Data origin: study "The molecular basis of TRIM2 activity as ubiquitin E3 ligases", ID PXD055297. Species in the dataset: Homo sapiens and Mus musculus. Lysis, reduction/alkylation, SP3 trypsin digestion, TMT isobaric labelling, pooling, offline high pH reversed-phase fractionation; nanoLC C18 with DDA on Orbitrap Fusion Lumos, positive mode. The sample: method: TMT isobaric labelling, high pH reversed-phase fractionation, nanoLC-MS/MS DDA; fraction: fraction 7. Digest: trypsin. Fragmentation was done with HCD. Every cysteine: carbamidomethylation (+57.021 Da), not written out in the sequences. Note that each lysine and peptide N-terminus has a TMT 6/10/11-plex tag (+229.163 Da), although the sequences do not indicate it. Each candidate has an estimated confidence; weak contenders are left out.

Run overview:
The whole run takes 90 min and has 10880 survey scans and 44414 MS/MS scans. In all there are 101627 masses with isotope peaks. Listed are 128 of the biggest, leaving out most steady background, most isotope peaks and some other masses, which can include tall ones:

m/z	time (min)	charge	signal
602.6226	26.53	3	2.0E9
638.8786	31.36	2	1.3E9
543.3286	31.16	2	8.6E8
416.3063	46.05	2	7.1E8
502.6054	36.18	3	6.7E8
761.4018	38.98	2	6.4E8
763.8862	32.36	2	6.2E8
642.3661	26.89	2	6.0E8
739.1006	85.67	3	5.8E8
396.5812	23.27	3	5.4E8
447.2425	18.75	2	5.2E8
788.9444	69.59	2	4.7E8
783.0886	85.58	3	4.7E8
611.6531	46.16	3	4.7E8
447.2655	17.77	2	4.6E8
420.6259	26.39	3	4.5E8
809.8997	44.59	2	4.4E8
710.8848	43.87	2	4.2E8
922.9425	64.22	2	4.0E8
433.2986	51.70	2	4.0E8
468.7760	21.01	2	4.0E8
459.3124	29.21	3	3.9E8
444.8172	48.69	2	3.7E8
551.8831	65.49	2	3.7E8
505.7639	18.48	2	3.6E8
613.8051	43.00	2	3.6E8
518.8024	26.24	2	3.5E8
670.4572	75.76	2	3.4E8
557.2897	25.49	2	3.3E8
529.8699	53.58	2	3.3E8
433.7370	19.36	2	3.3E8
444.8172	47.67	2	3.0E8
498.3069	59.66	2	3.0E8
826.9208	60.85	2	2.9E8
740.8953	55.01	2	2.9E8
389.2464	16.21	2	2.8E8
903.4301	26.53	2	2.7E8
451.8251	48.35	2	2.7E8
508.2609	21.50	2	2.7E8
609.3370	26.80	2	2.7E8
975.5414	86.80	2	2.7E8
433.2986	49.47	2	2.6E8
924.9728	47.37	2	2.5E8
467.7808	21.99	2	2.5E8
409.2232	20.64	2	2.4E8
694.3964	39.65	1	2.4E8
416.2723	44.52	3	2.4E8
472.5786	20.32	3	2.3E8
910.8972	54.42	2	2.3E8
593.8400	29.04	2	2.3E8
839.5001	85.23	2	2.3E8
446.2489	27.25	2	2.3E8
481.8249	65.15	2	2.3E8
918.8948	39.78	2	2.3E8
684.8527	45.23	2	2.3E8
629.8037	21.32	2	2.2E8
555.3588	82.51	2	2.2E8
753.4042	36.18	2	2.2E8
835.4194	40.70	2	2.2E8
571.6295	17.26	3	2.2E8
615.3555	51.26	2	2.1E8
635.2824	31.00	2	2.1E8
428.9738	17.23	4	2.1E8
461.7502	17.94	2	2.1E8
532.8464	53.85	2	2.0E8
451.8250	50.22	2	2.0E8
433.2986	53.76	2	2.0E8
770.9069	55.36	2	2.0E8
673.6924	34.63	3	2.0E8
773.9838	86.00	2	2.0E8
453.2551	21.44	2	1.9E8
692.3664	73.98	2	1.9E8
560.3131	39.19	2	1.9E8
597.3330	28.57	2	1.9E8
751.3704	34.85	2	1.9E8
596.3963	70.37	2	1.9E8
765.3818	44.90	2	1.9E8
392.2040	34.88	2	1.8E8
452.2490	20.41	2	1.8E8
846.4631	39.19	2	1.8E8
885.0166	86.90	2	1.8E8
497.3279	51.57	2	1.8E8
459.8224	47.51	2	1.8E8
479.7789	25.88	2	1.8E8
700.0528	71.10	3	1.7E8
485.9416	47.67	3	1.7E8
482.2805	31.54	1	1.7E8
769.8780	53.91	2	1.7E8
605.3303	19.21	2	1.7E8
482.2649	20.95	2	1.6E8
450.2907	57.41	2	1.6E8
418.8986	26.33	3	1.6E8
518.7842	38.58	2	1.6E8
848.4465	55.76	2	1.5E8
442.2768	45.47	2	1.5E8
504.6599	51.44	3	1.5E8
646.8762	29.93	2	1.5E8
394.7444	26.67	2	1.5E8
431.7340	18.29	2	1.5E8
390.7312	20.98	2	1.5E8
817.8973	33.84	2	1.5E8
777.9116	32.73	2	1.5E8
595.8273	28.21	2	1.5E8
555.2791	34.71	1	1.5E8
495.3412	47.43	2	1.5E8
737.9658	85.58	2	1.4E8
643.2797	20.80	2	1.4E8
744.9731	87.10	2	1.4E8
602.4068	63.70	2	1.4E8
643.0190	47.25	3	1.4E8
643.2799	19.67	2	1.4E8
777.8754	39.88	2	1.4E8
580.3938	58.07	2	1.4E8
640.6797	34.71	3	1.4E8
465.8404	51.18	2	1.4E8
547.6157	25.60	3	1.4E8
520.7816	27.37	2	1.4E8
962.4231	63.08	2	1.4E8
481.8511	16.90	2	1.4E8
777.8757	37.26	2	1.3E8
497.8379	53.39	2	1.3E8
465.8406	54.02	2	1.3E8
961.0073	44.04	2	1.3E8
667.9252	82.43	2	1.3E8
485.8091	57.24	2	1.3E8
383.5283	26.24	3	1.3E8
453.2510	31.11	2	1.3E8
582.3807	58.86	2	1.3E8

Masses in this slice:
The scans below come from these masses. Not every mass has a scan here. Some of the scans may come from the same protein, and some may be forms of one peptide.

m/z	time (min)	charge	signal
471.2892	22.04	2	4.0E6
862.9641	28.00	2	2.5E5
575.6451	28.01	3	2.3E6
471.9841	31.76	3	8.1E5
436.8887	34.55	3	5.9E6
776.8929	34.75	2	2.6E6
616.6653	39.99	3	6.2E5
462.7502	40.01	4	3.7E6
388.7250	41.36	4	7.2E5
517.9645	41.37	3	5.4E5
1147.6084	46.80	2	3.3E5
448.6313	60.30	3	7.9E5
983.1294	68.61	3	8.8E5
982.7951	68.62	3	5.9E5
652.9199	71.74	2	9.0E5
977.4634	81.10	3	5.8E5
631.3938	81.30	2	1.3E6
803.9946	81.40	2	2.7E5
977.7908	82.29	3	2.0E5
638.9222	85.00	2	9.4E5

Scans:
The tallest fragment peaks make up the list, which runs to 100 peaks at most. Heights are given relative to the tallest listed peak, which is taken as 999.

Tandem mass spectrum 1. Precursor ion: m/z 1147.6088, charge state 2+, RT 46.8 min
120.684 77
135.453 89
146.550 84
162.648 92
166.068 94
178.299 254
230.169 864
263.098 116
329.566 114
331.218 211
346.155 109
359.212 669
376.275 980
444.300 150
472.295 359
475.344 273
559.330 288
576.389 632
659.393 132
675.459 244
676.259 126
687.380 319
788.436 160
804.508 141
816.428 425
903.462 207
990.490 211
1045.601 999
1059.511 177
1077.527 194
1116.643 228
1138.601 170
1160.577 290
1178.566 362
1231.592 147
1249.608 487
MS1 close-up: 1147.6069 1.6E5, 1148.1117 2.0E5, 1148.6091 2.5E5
Explained peaks:
| m/z | ion |
|---|---|
| 376.275 | y1 +K |
| 475.344 | y2 +V |
| 576.389 | y3 +T |
| 675.459 | y4 +V |
| 804.508 | y5 +E |
| 1045.601 | y8 +PGS |
| 1116.643 | y9 +A |
| 359.212 | b1 +E |
| 472.295 | b2 +L |
| 559.330 | b3 +S |
| 687.380 | b4 +Q |
| 816.428 | b5 +E |
| 903.462 | b6 +S |
| 990.490 | b7 +S |
| 1077.527 | b8 +S |
| 1178.566 | b9 +T |
| 1249.608 | b10 +A |
| 1059.511 | b8-H2O |
| 1160.577 | b9-H2O |
| 1231.592 | b10-H2O |
| 331.218 | a1 |
| 444.300 | a2 |
| 659.393 | a4 |
| 788.436 | a5 |
| 1138.601 | parent-H2O²⁺ |
| 230.169 | cleaved tag |
Rank 1: ELSQESSSTAPGSEVTVK
Assignment confidence: 99%

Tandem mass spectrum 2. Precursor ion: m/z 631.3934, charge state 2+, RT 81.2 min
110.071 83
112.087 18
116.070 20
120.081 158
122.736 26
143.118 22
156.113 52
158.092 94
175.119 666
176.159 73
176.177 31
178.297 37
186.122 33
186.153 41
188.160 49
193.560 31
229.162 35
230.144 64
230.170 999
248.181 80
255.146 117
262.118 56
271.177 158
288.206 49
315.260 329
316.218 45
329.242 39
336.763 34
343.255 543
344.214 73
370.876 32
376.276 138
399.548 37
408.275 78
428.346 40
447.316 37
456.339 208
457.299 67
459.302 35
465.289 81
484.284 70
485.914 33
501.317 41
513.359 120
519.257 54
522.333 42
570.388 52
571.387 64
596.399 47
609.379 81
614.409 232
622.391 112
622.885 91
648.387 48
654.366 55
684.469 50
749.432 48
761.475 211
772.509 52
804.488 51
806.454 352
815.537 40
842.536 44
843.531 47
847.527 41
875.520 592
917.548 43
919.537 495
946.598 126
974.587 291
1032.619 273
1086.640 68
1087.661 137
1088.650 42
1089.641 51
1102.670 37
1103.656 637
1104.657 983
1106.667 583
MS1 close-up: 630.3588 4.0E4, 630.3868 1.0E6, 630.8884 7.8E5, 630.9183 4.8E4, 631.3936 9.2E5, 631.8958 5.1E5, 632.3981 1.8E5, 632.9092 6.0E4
Explained peaks:
| m/z | ion |
|---|---|
| 175.119 | y1 +R |
| 288.206 | y2 +I |
| 501.317 | y4 +NV |
| 648.387 | y5 +F |
| 749.432 | y6 +T |
| 806.454 | y7 +G |
| 919.537 | y8 +I |
| 343.255 | b1 +L |
| 456.339 | b2 +I |
| 513.359 | b3 +G |
| 614.409 | b4 +T |
| 761.475 | b5 +F |
| 875.520 | b6 +N |
| 974.587 | b7 +V |
| 158.092 | y1-NH3 |
| 271.177 | y2-NH3 |
| 484.284 | y4-NH3 |
| 596.399 | b4-H2O |
| 315.260 | a1 |
| 428.346 | a2 |
| 847.527 | a6 |
| 946.598 | a7 |
| 622.391 | parent-H2O²⁺ |
| 622.885 | parent-NH3²⁺ |
| 262.118 | int FN |
| 112.087 | imm(R-NH3) |
| 120.081 | imm(F) |
| 230.170 | cleaved tag |
Rank 1: LIGTFNVIR
Assignment confidence: 99%

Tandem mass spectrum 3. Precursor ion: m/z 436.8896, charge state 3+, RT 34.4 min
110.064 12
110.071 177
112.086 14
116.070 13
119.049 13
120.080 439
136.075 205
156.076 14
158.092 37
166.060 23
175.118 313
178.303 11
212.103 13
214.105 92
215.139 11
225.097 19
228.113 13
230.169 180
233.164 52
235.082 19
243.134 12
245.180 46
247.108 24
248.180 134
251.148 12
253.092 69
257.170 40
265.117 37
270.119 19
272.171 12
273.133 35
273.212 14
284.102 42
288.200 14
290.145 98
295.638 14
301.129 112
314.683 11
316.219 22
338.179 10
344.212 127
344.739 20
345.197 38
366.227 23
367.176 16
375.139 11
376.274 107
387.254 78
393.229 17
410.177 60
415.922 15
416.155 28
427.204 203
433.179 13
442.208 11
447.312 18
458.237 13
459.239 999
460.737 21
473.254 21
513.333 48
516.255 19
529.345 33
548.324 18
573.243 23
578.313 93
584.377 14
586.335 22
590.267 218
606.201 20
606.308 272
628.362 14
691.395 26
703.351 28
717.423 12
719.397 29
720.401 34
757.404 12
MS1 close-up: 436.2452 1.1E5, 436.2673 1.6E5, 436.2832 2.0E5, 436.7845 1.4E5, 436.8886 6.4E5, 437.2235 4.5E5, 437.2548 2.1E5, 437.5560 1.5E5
Explained peaks:
| m/z | ion |
|---|---|
| 175.118 | y1 +R |
| 290.145 | y2 +D |
| 427.204 | y3 +H |
| 214.105 | y3²⁺ |
| 590.267 | y4 +Y |
| 295.638 | y4²⁺ |
| 703.351 | y5 +I |
| 344.212 | b1 +N |
| 459.239 | b2 +D |
| 606.308 | b3 +F |
| 719.397 | b4 +I |
| 158.092 | y1-NH3 |
| 410.177 | y3-NH3 |
| 573.243 | y4-NH3 |
| 442.208 | b2-NH3 |
| 316.219 | a1 |
| 578.313 | a3 |
| 691.395 | a4 |
| 225.097 | int HD-CO |
| 253.092 | int HD |
| 273.133 | int YH-CO |
| 301.129 | int YH |
| 416.155 | int YHD |
| 110.071 | imm(H) |
| 112.086 | imm(R-NH3) |
| 120.080 | imm(F) |
| 136.075 | imm(Y) |
| 230.169 | cleaved tag |
Rank 1: NDFIYHDR
Assignment confidence: 99%

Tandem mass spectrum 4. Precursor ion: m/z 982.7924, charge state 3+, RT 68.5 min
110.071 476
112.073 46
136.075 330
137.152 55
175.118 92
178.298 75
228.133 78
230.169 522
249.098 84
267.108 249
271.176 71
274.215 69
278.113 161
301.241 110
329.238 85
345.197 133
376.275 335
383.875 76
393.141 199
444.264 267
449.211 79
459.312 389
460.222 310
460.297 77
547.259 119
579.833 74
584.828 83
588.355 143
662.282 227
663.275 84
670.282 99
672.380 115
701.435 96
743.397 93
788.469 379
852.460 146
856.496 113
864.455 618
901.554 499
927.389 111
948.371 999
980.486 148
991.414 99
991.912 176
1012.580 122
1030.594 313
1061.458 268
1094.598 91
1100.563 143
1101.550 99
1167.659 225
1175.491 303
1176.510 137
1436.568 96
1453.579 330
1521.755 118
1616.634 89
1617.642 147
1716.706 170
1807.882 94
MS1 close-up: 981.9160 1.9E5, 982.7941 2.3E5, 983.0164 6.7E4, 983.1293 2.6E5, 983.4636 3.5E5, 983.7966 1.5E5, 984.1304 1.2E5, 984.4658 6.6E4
Explained peaks:
| m/z | ion |
|---|---|
| 376.275 | y1 +K |
| 852.460 | y5 |
| 1094.598 | y7 +EL |
| 345.197 | b1 +D |
| 460.222 | b2 +D |
| 547.259 | b3 +S |
| 662.282 | b4 +D |
| 948.371 | b7 +NGD |
| 1061.458 | b8 +I |
| 1175.491 | b9 +N |
| 1453.579 | b11 +YD |
| 1616.634 | b12 +Y |
| 991.414 | b15²⁺ +VHE |
| 459.312 | y2-CH4SO |
| 588.355 | y3-CH4SO |
| 701.435 | y4-CH4SO |
| 788.469 | y5-CH4SO |
| 901.554 | y6-CH4SO |
| 1030.594 | y7-CH4SO |
| 1167.659 | y8-CH4SO |
| 1436.568 | b11-NH3 |
| 393.141 | int NYD |
| 110.071 | imm(H) |
| 136.075 | imm(Y) |
| 230.169 | cleaved tag |
| 991.912 | b15²⁺ 13C |
| 1617.642 | b12 13C |
Rank 1: DDSDNGDINYDYVHELSLEM(+15.99)K
Assignment confidence: 99%

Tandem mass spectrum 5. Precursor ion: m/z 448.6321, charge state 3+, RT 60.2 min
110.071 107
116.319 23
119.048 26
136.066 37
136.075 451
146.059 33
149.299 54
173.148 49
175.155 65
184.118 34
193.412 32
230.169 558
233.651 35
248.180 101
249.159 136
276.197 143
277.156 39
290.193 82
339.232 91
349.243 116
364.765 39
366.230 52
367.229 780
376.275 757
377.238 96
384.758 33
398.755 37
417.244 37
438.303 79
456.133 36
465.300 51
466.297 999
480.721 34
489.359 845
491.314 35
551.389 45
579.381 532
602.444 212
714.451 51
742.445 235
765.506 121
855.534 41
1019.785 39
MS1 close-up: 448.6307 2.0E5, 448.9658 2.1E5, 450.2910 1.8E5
Explained peaks:
| m/z | ion |
|---|---|
| 376.275 | y1 +K |
| 489.359 | y2 +L |
| 602.444 | y3 +I |
| 765.506 | y4 +Y |
| 367.229 | b1 +H |
| 184.118 | b1²⁺ |
| 466.297 | b2 +V |
| 233.651 | b2²⁺ |
| 579.381 | b3 +I |
| 290.193 | b3²⁺ |
| 742.445 | b4 +Y |
| 855.534 | b5 +I |
| 339.232 | a1 |
| 438.303 | a2 |
| 551.389 | a3 |
| 714.451 | a4 |
| 249.159 | int IY-CO |
| 277.156 | int IY |
| 110.071 | imm(H) |
| 136.075 | imm(Y) |
| 230.169 | cleaved tag |
Rank 1: HVIYILK
Assignment confidence: 99%

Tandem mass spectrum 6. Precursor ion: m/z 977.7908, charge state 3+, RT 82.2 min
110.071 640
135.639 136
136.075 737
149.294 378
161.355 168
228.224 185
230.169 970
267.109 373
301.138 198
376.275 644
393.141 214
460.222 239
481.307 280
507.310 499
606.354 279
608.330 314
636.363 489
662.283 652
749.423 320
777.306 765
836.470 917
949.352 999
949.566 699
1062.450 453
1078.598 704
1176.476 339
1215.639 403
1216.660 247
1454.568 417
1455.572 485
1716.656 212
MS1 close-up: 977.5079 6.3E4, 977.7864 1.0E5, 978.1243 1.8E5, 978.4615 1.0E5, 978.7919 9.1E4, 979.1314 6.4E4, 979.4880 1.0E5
Compared with scan 4, the neutral mass is about 15.00 Da lighter. Shared peaks include scan 4's b2, b4 and y1.
Explained peaks:
| m/z | ion |
|---|---|
| 376.275 | y1 +K |
| 507.310 | y2 +M |
| 636.363 | y3 +E |
| 836.470 | y5 +SL |
| 949.566 | y6 +L |
| 1078.598 | y7 +E |
| 1215.639 | y8 +H |
| 608.330 | y8²⁺ |
| 460.222 | b2 +DD |
| 662.283 | b4 +SD |
| 777.306 | b5 +N(+0.98) |
| 949.352 | b7 +GD |
| 1062.450 | b8 +I |
| 1176.476 | b9 +N |
| 1454.568 | b11 +YD |
| 267.109 | int HE |
| 393.141 | int NYD |
| 110.071 | imm(H) |
| 136.075 | imm(Y) |
| 230.169 | cleaved tag |
| 1455.572 | b11 13C |
Rank 1: DDSDN(+0.98)GDINYDYVHELSLEMK
Assignment confidence: 99%

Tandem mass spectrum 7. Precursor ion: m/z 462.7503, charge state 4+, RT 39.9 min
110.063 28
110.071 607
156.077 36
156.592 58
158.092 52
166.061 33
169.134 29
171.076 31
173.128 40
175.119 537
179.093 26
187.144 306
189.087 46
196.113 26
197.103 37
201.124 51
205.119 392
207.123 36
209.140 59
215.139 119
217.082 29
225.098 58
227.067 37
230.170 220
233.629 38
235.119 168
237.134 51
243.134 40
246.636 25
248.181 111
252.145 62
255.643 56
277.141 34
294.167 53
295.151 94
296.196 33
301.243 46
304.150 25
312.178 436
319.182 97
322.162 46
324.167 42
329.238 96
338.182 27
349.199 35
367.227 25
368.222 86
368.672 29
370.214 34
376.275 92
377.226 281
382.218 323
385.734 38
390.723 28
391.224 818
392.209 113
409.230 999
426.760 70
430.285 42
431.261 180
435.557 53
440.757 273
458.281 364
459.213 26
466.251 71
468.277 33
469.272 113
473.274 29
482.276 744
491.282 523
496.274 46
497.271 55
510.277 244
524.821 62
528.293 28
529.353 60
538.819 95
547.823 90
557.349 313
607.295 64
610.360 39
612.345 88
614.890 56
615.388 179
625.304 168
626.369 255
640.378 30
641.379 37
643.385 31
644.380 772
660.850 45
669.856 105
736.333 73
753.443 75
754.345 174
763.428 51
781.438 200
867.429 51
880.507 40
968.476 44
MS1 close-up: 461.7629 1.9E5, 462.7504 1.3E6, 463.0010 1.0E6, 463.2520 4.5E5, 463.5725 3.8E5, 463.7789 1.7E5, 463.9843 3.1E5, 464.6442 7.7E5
Explained peaks:
| m/z | ion |
|---|---|
| 175.119 | y1 +R |
| 312.178 | y2 +H |
| 156.592 | y2²⁺ |
| 409.230 | y3 +P |
| 205.119 | y3²⁺ |
| 510.277 | y4 +T |
| 255.643 | y4²⁺ |
| 625.304 | y5 +D |
| 754.345 | y6 +E |
| 867.429 | y7 +L |
| 968.476 | y8 +T |
| 329.238 | b1 +V |
| 458.281 | b2 +E |
| 557.349 | b3 +V |
| 644.380 | b4 +S |
| 781.438 | b5 +H |
| 391.224 | b5²⁺ |
| 880.507 | b6 +V |
| 440.757 | b6²⁺ |
| 491.282 | b7²⁺ +T |
| 547.823 | b8²⁺ +L |
| 612.345 | b9²⁺ +E |
| 669.856 | b10²⁺ +D |
| 158.092 | y1-NH3 |
| 294.167 | y2-H2O |
| 295.151 | y2-NH3 |
| 246.636 | y4-H2O²⁺ |
| 607.295 | y5-H2O |
| 304.150 | y5-H2O²⁺ |
| 736.333 | y6-H2O |
| 368.672 | y6-H2O²⁺ |
| 626.369 | b4-H2O |
| 763.428 | b5-H2O |
| 382.218 | b5-H2O²⁺ |
| 482.276 | b7-H2O²⁺ |
| 538.819 | b8-H2O²⁺ |
| 660.850 | b10-H2O²⁺ |
| 301.243 | a1 |
| 430.285 | a2 |
| 529.353 | a3 |
| 753.443 | a5 |
| 173.128 | int VT-CO |
| 187.144 | int TL-CO |
| 189.087 | int DT-CO |
| 197.103 | int SH-CO |
| 201.124 | int VT |
| 207.123 | int PH-CO |
| 209.140 | int HV-CO |
| 215.139 | int TL |
| 217.082 | int DT |
| 225.098 | int SH |
| 235.119 | int PH |
| 237.134 | int HV |
| 243.134 | int LE |
| 324.167 | int VSH |
| 338.182 | int HVT |
| 110.071 | imm(H) |
| 230.170 | cleaved tag |
Rank 1: VEVSHVTLEDTPHR
Assignment confidence: 99%

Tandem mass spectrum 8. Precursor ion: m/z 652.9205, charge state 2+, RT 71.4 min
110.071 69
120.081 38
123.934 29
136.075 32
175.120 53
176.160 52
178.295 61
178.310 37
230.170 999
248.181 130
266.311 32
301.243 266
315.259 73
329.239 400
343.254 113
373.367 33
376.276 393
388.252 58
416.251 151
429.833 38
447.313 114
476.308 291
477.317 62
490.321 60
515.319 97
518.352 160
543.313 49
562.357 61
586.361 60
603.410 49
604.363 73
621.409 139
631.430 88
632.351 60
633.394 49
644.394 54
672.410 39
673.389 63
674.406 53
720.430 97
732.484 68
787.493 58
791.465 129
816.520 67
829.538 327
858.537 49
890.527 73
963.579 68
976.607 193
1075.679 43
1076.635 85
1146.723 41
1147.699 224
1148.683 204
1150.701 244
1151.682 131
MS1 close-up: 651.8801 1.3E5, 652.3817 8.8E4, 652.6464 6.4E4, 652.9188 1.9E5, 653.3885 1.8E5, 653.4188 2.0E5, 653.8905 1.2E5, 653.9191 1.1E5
Explained peaks:
| m/z | ion |
|---|---|
| 376.276 | y1 +K |
| 447.313 | y2 +A |
| 518.352 | y3 +A |
| 631.430 | y4 +L |
| 732.484 | y5 +T |
| 829.538 | y6 +P |
| 976.607 | y7 +F |
| 329.239 | b1 +V |
| 476.308 | b2 +F |
| 674.406 | b4 +PT |
| 787.493 | b5 +L |
| 858.537 | b6 +A |
| 301.243 | a1 |
| 120.081 | imm(F) |
| 230.170 | cleaved tag |
Rank 1: VFPTLAAK
Assignment confidence: 99%

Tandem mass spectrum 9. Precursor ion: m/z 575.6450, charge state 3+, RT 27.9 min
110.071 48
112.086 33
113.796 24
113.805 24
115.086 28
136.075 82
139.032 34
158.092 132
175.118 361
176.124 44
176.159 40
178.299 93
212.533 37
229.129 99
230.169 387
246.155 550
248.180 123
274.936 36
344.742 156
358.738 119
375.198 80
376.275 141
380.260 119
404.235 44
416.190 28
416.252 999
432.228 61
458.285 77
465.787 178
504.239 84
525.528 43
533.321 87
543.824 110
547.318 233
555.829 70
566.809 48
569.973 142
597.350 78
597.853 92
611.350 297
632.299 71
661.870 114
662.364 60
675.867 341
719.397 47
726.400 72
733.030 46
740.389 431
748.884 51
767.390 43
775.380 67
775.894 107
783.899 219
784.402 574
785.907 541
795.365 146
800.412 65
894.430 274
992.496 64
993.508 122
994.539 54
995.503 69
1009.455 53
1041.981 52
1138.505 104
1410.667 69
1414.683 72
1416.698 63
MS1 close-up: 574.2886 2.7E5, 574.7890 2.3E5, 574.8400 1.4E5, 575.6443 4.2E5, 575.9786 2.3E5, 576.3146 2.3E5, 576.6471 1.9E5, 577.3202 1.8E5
Explained peaks:
| m/z | ion |
|---|---|
| 175.118 | y1 +R |
| 246.155 | y2 +A |
| 375.198 | y3 +E |
| 504.239 | y4 +E |
| 632.299 | y5 +Q |
| 795.365 | y6 +Y |
| 894.430 | y7 +V |
| 1009.455 | y8 +D |
| 1138.505 | y9 +E |
| 358.738 | b2²⁺ +KE |
| 416.252 | b3²⁺ +D |
| 465.787 | b4²⁺ +V |
| 547.318 | b5²⁺ +Y |
| 611.350 | b6²⁺ +Q |
| 675.867 | b7²⁺ +E |
| 740.389 | b8²⁺ +E |
| 158.092 | y1-NH3 |
| 229.129 | y2-NH3 |
| 767.390 | b9-NH3²⁺ |
| 569.973 | parent-NH3³⁺ |
| 112.086 | imm(R-NH3) |
| 136.075 | imm(Y) |
| 230.169 | cleaved tag |
| 176.124 | y1 13C |
Rank 1: KEDVYQEEAR
Assignment confidence: 99%

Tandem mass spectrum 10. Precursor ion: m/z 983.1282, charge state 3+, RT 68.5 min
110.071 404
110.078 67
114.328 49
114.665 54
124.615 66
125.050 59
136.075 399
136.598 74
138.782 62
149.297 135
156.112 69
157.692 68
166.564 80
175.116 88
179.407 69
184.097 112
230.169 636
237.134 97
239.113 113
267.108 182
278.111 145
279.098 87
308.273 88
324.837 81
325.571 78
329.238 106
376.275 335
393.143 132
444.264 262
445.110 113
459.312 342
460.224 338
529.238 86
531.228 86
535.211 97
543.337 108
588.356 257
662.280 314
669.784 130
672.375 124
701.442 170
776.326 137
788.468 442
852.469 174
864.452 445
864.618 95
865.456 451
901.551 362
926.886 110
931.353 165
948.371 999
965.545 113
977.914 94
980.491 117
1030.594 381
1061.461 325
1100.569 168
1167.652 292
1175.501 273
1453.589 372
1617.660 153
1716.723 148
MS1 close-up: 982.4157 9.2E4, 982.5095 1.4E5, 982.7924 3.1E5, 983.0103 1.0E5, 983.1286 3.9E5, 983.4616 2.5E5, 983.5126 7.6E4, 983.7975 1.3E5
Explained peaks:
| m/z | ion |
|---|---|
| 376.275 | y1 +K |
| 852.469 | y5 |
| 965.545 | y6 +L |
| 460.224 | b2 +DD |
| 662.280 | b4 +SD |
| 776.326 | b5 +N |
| 948.371 | b7 +GD |
| 1061.461 | b8 +I |
| 1175.501 | b9 +N |
| 1453.589 | b11 +YD |
| 926.886 | b14²⁺ +YVH |
| 459.312 | y2-CH4SO |
| 588.356 | y3-CH4SO |
| 701.442 | y4-CH4SO |
| 788.468 | y5-CH4SO |
| 901.551 | y6-CH4SO |
| 1030.594 | y7-CH4SO |
| 1167.652 | y8-CH4SO |
| 931.353 | b7-NH3 |
| 393.143 | int NYD |
| 529.238 | int YVHE |
| 110.071 | imm(H) |
| 136.075 | imm(Y) |
| 230.169 | cleaved tag |
Rank 1: DDSDNGDINYDYVHELSLEM(+15.99)K at M+1
Assignment confidence: 99%

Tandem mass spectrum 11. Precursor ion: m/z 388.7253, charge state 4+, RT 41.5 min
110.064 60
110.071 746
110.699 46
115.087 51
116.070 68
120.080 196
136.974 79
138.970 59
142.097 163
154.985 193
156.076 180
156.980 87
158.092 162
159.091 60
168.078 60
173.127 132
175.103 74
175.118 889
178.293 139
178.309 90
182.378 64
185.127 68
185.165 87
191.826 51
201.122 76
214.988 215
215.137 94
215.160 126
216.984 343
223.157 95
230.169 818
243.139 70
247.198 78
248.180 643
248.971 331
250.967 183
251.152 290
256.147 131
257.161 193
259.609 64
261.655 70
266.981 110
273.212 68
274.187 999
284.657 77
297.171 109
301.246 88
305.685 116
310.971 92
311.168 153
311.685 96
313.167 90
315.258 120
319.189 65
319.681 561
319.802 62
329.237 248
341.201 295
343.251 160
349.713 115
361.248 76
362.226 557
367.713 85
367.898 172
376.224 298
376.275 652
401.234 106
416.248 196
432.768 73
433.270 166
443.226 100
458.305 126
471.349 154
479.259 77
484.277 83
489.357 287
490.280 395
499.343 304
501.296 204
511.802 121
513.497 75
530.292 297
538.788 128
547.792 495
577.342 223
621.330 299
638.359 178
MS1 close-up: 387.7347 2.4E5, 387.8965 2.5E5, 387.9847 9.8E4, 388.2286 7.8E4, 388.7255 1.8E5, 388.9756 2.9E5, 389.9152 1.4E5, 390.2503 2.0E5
Explained peaks:
| m/z | ion |
|---|---|
| 175.118 | y1 +R |
| 274.187 | y2 +V |
| 458.305 | y4 +AL |
| 501.296 | b2 +RD |
| 251.152 | b2²⁺ |
| 638.359 | b3 +H |
| 319.681 | b3²⁺ |
| 376.224 | b4²⁺ +I |
| 432.768 | b5²⁺ +I |
| 490.280 | b6²⁺ +D |
| 547.792 | b7²⁺ +D |
| 158.092 | y1-NH3 |
| 257.161 | y2-NH3 |
| 484.277 | b2-NH3 |
| 621.330 | b3-NH3 |
| 311.168 | b3-NH3²⁺ |
| 367.713 | b4-NH3²⁺ |
| 538.788 | b7-H2O²⁺ |
| 479.259 | int DHII |
| 110.071 | imm(H) |
| 230.169 | cleaved tag |
Rank 1: RDHIIDDALVR
Assignment confidence: 99%

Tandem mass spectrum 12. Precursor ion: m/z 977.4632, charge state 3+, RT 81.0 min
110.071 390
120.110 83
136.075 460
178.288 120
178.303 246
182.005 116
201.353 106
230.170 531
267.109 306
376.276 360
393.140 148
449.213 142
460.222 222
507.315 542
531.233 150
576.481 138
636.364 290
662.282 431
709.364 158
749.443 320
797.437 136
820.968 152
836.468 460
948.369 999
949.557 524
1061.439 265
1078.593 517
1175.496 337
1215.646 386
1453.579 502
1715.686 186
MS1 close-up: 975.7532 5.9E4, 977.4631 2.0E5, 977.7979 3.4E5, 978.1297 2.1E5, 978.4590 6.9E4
Against scan 6, this peptide measures about 0.98 Da lighter. Recurring here: scan 6's b4, y1, y2, y3, y5, y6, y7 and y8. Shifted by that mass: that scan's b7 to 948.369, b9 to 1175.496, b11 to 1453.579.
Explained peaks:
| m/z | ion |
|---|---|
| 376.276 | y1 +K |
| 507.315 | y2 +M |
| 636.364 | y3 +E |
| 749.443 | y4 +L |
| 836.468 | y5 +S |
| 949.557 | y6 +L |
| 1078.593 | y7 +E |
| 1215.646 | y8 +H |
| 460.222 | b2 +DD |
| 662.282 | b4 +SD |
| 948.369 | b7 +NGD |
| 1061.439 | b8 +I |
| 1175.496 | b9 +N |
| 1453.579 | b11 +YD |
| 267.109 | int HE |
| 393.140 | int NYD |
| 110.071 | imm(H) |
| 136.075 | imm(Y) |
| 230.170 | cleaved tag |
Rank 1: DDSDNGDINYDYVHELSLEMK
Assignment confidence: 99%

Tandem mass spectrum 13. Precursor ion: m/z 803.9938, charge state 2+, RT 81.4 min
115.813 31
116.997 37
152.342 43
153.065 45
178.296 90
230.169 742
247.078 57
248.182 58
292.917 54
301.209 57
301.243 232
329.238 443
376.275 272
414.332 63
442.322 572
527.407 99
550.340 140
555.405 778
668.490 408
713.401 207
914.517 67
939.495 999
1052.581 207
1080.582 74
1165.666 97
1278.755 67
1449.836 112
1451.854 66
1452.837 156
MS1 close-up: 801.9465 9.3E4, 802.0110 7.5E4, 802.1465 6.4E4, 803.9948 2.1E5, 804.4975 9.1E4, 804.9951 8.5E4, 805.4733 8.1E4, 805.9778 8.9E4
Explained peaks:
| m/z | ion |
|---|---|
| 376.275 | y1 +K |
| 550.340 | y3 +SS |
| 713.401 | y4 +Y |
| 939.495 | y6 +PE |
| 1052.581 | y7 +L |
| 1165.666 | y8 +L |
| 1278.755 | y9 +L |
| 329.238 | b1 +V |
| 442.322 | b2 +L |
| 555.405 | b3 +L |
| 668.490 | b4 +L |
| 301.243 | a1 |
| 414.332 | a2 |
| 527.407 | a3 |
| 230.169 | cleaved tag |
Rank 1: VLLLPEYSSK
Assignment confidence: 99%

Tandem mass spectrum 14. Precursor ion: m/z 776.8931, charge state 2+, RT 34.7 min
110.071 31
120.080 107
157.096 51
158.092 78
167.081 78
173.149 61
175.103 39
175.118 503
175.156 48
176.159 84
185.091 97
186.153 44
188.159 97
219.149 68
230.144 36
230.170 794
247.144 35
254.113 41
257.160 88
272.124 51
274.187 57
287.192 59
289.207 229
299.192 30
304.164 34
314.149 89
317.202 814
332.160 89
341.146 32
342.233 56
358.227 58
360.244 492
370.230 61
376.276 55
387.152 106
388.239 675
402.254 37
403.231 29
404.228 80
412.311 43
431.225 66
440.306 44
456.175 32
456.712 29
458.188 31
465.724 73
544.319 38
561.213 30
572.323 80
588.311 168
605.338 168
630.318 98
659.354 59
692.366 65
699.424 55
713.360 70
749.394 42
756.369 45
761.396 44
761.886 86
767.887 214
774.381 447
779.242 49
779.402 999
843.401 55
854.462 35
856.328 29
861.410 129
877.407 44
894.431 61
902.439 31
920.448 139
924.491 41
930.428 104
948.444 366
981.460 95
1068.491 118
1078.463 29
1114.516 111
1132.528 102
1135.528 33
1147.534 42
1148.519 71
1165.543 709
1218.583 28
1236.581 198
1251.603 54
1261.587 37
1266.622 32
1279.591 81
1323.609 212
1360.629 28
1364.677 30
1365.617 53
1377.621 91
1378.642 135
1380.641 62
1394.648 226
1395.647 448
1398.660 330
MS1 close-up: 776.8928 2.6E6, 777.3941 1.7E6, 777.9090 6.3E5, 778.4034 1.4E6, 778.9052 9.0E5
Explained peaks:
| m/z | ion |
|---|---|
| 175.118 | y1 +R |
| 274.187 | y2 +V |
| 605.338 | y5 +PSF |
| 692.366 | y6 +S |
| 779.402 | y7 +S |
| 894.431 | y8 +D |
| 981.460 | y9 +S |
| 1068.491 | y10 +S |
| 1165.543 | y11 +P |
| 1236.581 | y12 +A |
| 317.202 | b1 +S |
| 388.239 | b2 +A |
| 572.323 | b4 +PS |
| 659.354 | b5 +S |
| 774.381 | b6 +D |
| 861.410 | b7 +S |
| 948.444 | b8 +S |
| 1132.528 | b10 +PS |
| 1279.591 | b11 +F |
| 158.092 | y1-NH3 |
| 257.160 | y2-NH3 |
| 404.228 | y3-NH3 |
| 588.311 | y5-NH3 |
| 761.396 | y7-H2O |
| 877.407 | y8-NH3 |
| 1147.534 | y11-H2O |
| 1148.519 | y11-NH3 |
| 370.230 | b2-H2O |
| 756.369 | b6-H2O |
| 843.401 | b7-H2O |
| 930.428 | b8-H2O |
| 1114.516 | b10-H2O |
| 1261.587 | b11-H2O |
| 289.207 | a1 |
| 360.244 | a2 |
| 920.448 | a8 |
| 1251.603 | a11 |
| 767.887 | parent-H2O²⁺ |
| 157.096 | int PS-CO |
| 167.081 | int PS-H2O |
| 185.091 | int PS |
| 219.149 | int FV-CO |
| 247.144 | int FV |
| 254.113 | int PSS-H2O |
| 272.124 | int PSS |
| 314.149 | int PSF-H2O |
| 332.160 | int PSF |
| 387.152 | int PSSD |
| 431.225 | int PSFV |
| 561.213 | int PSSDSS |
| 120.080 | imm(F) |
| 230.170 | cleaved tag |
Rank 1: SAPSSDSSPSFVR
Assignment confidence: 99%

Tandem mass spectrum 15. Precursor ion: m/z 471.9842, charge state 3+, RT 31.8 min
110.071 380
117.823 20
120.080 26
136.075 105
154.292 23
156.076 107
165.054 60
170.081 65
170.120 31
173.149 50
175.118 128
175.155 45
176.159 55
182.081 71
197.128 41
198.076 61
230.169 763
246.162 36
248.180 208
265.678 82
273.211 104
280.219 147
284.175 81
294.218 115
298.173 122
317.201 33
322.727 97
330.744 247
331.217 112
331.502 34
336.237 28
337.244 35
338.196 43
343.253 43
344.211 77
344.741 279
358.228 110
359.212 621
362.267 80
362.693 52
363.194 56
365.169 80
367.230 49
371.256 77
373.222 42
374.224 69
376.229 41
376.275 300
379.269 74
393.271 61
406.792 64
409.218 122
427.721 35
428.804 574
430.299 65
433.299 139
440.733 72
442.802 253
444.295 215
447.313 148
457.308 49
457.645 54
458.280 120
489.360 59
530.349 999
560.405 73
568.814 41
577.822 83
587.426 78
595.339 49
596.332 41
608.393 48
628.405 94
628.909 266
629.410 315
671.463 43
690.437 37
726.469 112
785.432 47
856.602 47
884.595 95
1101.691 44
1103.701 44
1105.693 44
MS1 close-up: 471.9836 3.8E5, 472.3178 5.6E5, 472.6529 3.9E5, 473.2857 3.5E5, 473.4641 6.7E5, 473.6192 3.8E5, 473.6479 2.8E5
Explained peaks:
| m/z | ion |
|---|---|
| 376.275 | y1 +K |
| 433.299 | y2 +G |
| 530.349 | y3 +P |
| 265.678 | y3²⁺ |
| 726.469 | y5 +PV |
| 587.426 | b1 +K |
| 294.218 | b1²⁺ |
| 344.741 | b2²⁺ +T |
| 393.271 | b3²⁺ +P |
| 884.595 | b4 +V |
| 442.802 | b4²⁺ |
| 856.602 | a4 |
| 298.173 | int TPV |
| 230.169 | cleaved tag |
Rank 1: KTPVPGK
Assignment confidence: 99%

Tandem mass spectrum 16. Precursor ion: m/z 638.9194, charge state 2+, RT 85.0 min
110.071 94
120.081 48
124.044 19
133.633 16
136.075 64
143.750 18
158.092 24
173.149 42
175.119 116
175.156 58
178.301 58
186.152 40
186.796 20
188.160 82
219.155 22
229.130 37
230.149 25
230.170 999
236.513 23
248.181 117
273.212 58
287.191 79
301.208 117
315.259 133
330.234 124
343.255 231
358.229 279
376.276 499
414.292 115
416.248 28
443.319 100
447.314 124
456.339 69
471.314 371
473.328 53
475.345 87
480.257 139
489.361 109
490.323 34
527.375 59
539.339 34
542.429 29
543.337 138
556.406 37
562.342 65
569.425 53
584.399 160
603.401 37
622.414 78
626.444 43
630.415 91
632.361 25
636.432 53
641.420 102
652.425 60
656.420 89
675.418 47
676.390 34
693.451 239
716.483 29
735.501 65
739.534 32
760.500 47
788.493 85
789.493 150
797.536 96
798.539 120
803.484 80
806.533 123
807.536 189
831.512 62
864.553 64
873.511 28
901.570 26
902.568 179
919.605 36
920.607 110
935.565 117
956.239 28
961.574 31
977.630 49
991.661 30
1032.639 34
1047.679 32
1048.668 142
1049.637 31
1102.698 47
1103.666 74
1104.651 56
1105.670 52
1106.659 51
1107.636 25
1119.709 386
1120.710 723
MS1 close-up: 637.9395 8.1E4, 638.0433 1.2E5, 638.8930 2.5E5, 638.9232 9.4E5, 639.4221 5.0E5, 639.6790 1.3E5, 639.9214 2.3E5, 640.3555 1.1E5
Explained peaks:
| m/z | ion |
|---|---|
| 376.276 | y1 +K |
| 489.361 | y2 +L |
| 636.432 | y3 +F |
| 693.451 | y4 +G |
| 806.533 | y5 +I |
| 919.605 | y6 +I |
| 287.191 | b1 +G |
| 358.229 | b2 +A |
| 471.314 | b3 +I |
| 584.399 | b4 +I |
| 641.420 | b5 +G |
| 788.493 | b6 +F |
| 901.570 | b7 +L |
| 330.234 | a2 |
| 443.319 | a3 |
| 556.406 | a4 |
| 630.415 | parent-NH3²⁺ |
| 120.081 | imm(F) |
| 230.170 | cleaved tag |
Rank 1: GAIIGFLK
Assignment confidence: 80%
Next best: GAIIGFIK [10%]

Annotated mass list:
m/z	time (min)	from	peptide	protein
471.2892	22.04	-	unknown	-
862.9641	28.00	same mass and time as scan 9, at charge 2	KEDVYQEEAR	Zc3h13
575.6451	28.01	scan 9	KEDVYQEEAR	Zc3h13
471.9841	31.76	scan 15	KTPVPGK	Rap1b (or a close relative)
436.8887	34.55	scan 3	NDFIYHDR	Pdcd6ip
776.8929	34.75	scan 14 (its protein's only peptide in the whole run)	SAPSSDSSPSFVR	Samd14 (rests on one peptide)
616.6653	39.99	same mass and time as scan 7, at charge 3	VEVSHVTLEDTPHR	Zc3h13
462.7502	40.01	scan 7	VEVSHVTLEDTPHR	Zc3h13
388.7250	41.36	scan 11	RDHIIDDALVR	Ube3a
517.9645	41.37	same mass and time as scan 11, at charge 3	RDHIIDDALVR	Ube3a
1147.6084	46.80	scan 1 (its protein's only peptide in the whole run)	ELSQESSSTAPGSEVTVK	Ncoa2 (rests on one peptide)
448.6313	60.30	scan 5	HVIYILK	Atat1
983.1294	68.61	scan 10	DDSDNGDINYDYVHELSLEM(+15.99)K at M+1	Zc3h13
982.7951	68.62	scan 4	DDSDNGDINYDYVHELSLEM(+15.99)K	Zc3h13
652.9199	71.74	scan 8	VFPTLAAK	Pdcd6ip
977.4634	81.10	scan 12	DDSDNGDINYDYVHELSLEMK	Zc3h13
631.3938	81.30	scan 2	LIGTFNVIR	Hsd17b10
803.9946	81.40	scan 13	VLLLPEYSSK	Ube3a
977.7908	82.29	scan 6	DDSDN(+0.98)GDINYDYVHELSLEMK	Zc3h13
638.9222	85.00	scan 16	GAIIGFLK (I or L uncertain)	Atat1

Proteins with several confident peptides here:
- Scans 3 and 8: 2 peptides of Programmed cell death 6-interacting protein (Pdcd6ip, Q9WU78). These scans cover residues 241-248 and 315-322 of its 869 residues.
- Scans 4, 6, 7, 9, 10 and 12: 3 peptides of Zinc finger CCCH domain-containing protein 13 (Zc3h13, E9Q784). These scans cover residues 149-169, 579-588 and 1233-1246 of its 1729 residues.
- Scans 5 and 16: 2 peptides of Alpha-tubulin N-acetyltransferase 1 (Atat1, Q8K341). These scans cover residues 75-81 and 91-98 of its 421 residues.
- Scans 11 and 13: 2 peptides of Ubiquitin-protein ligase E3A (Ube3a, O08759). These scans cover residues 524-534 and 841-850 of its 870 residues.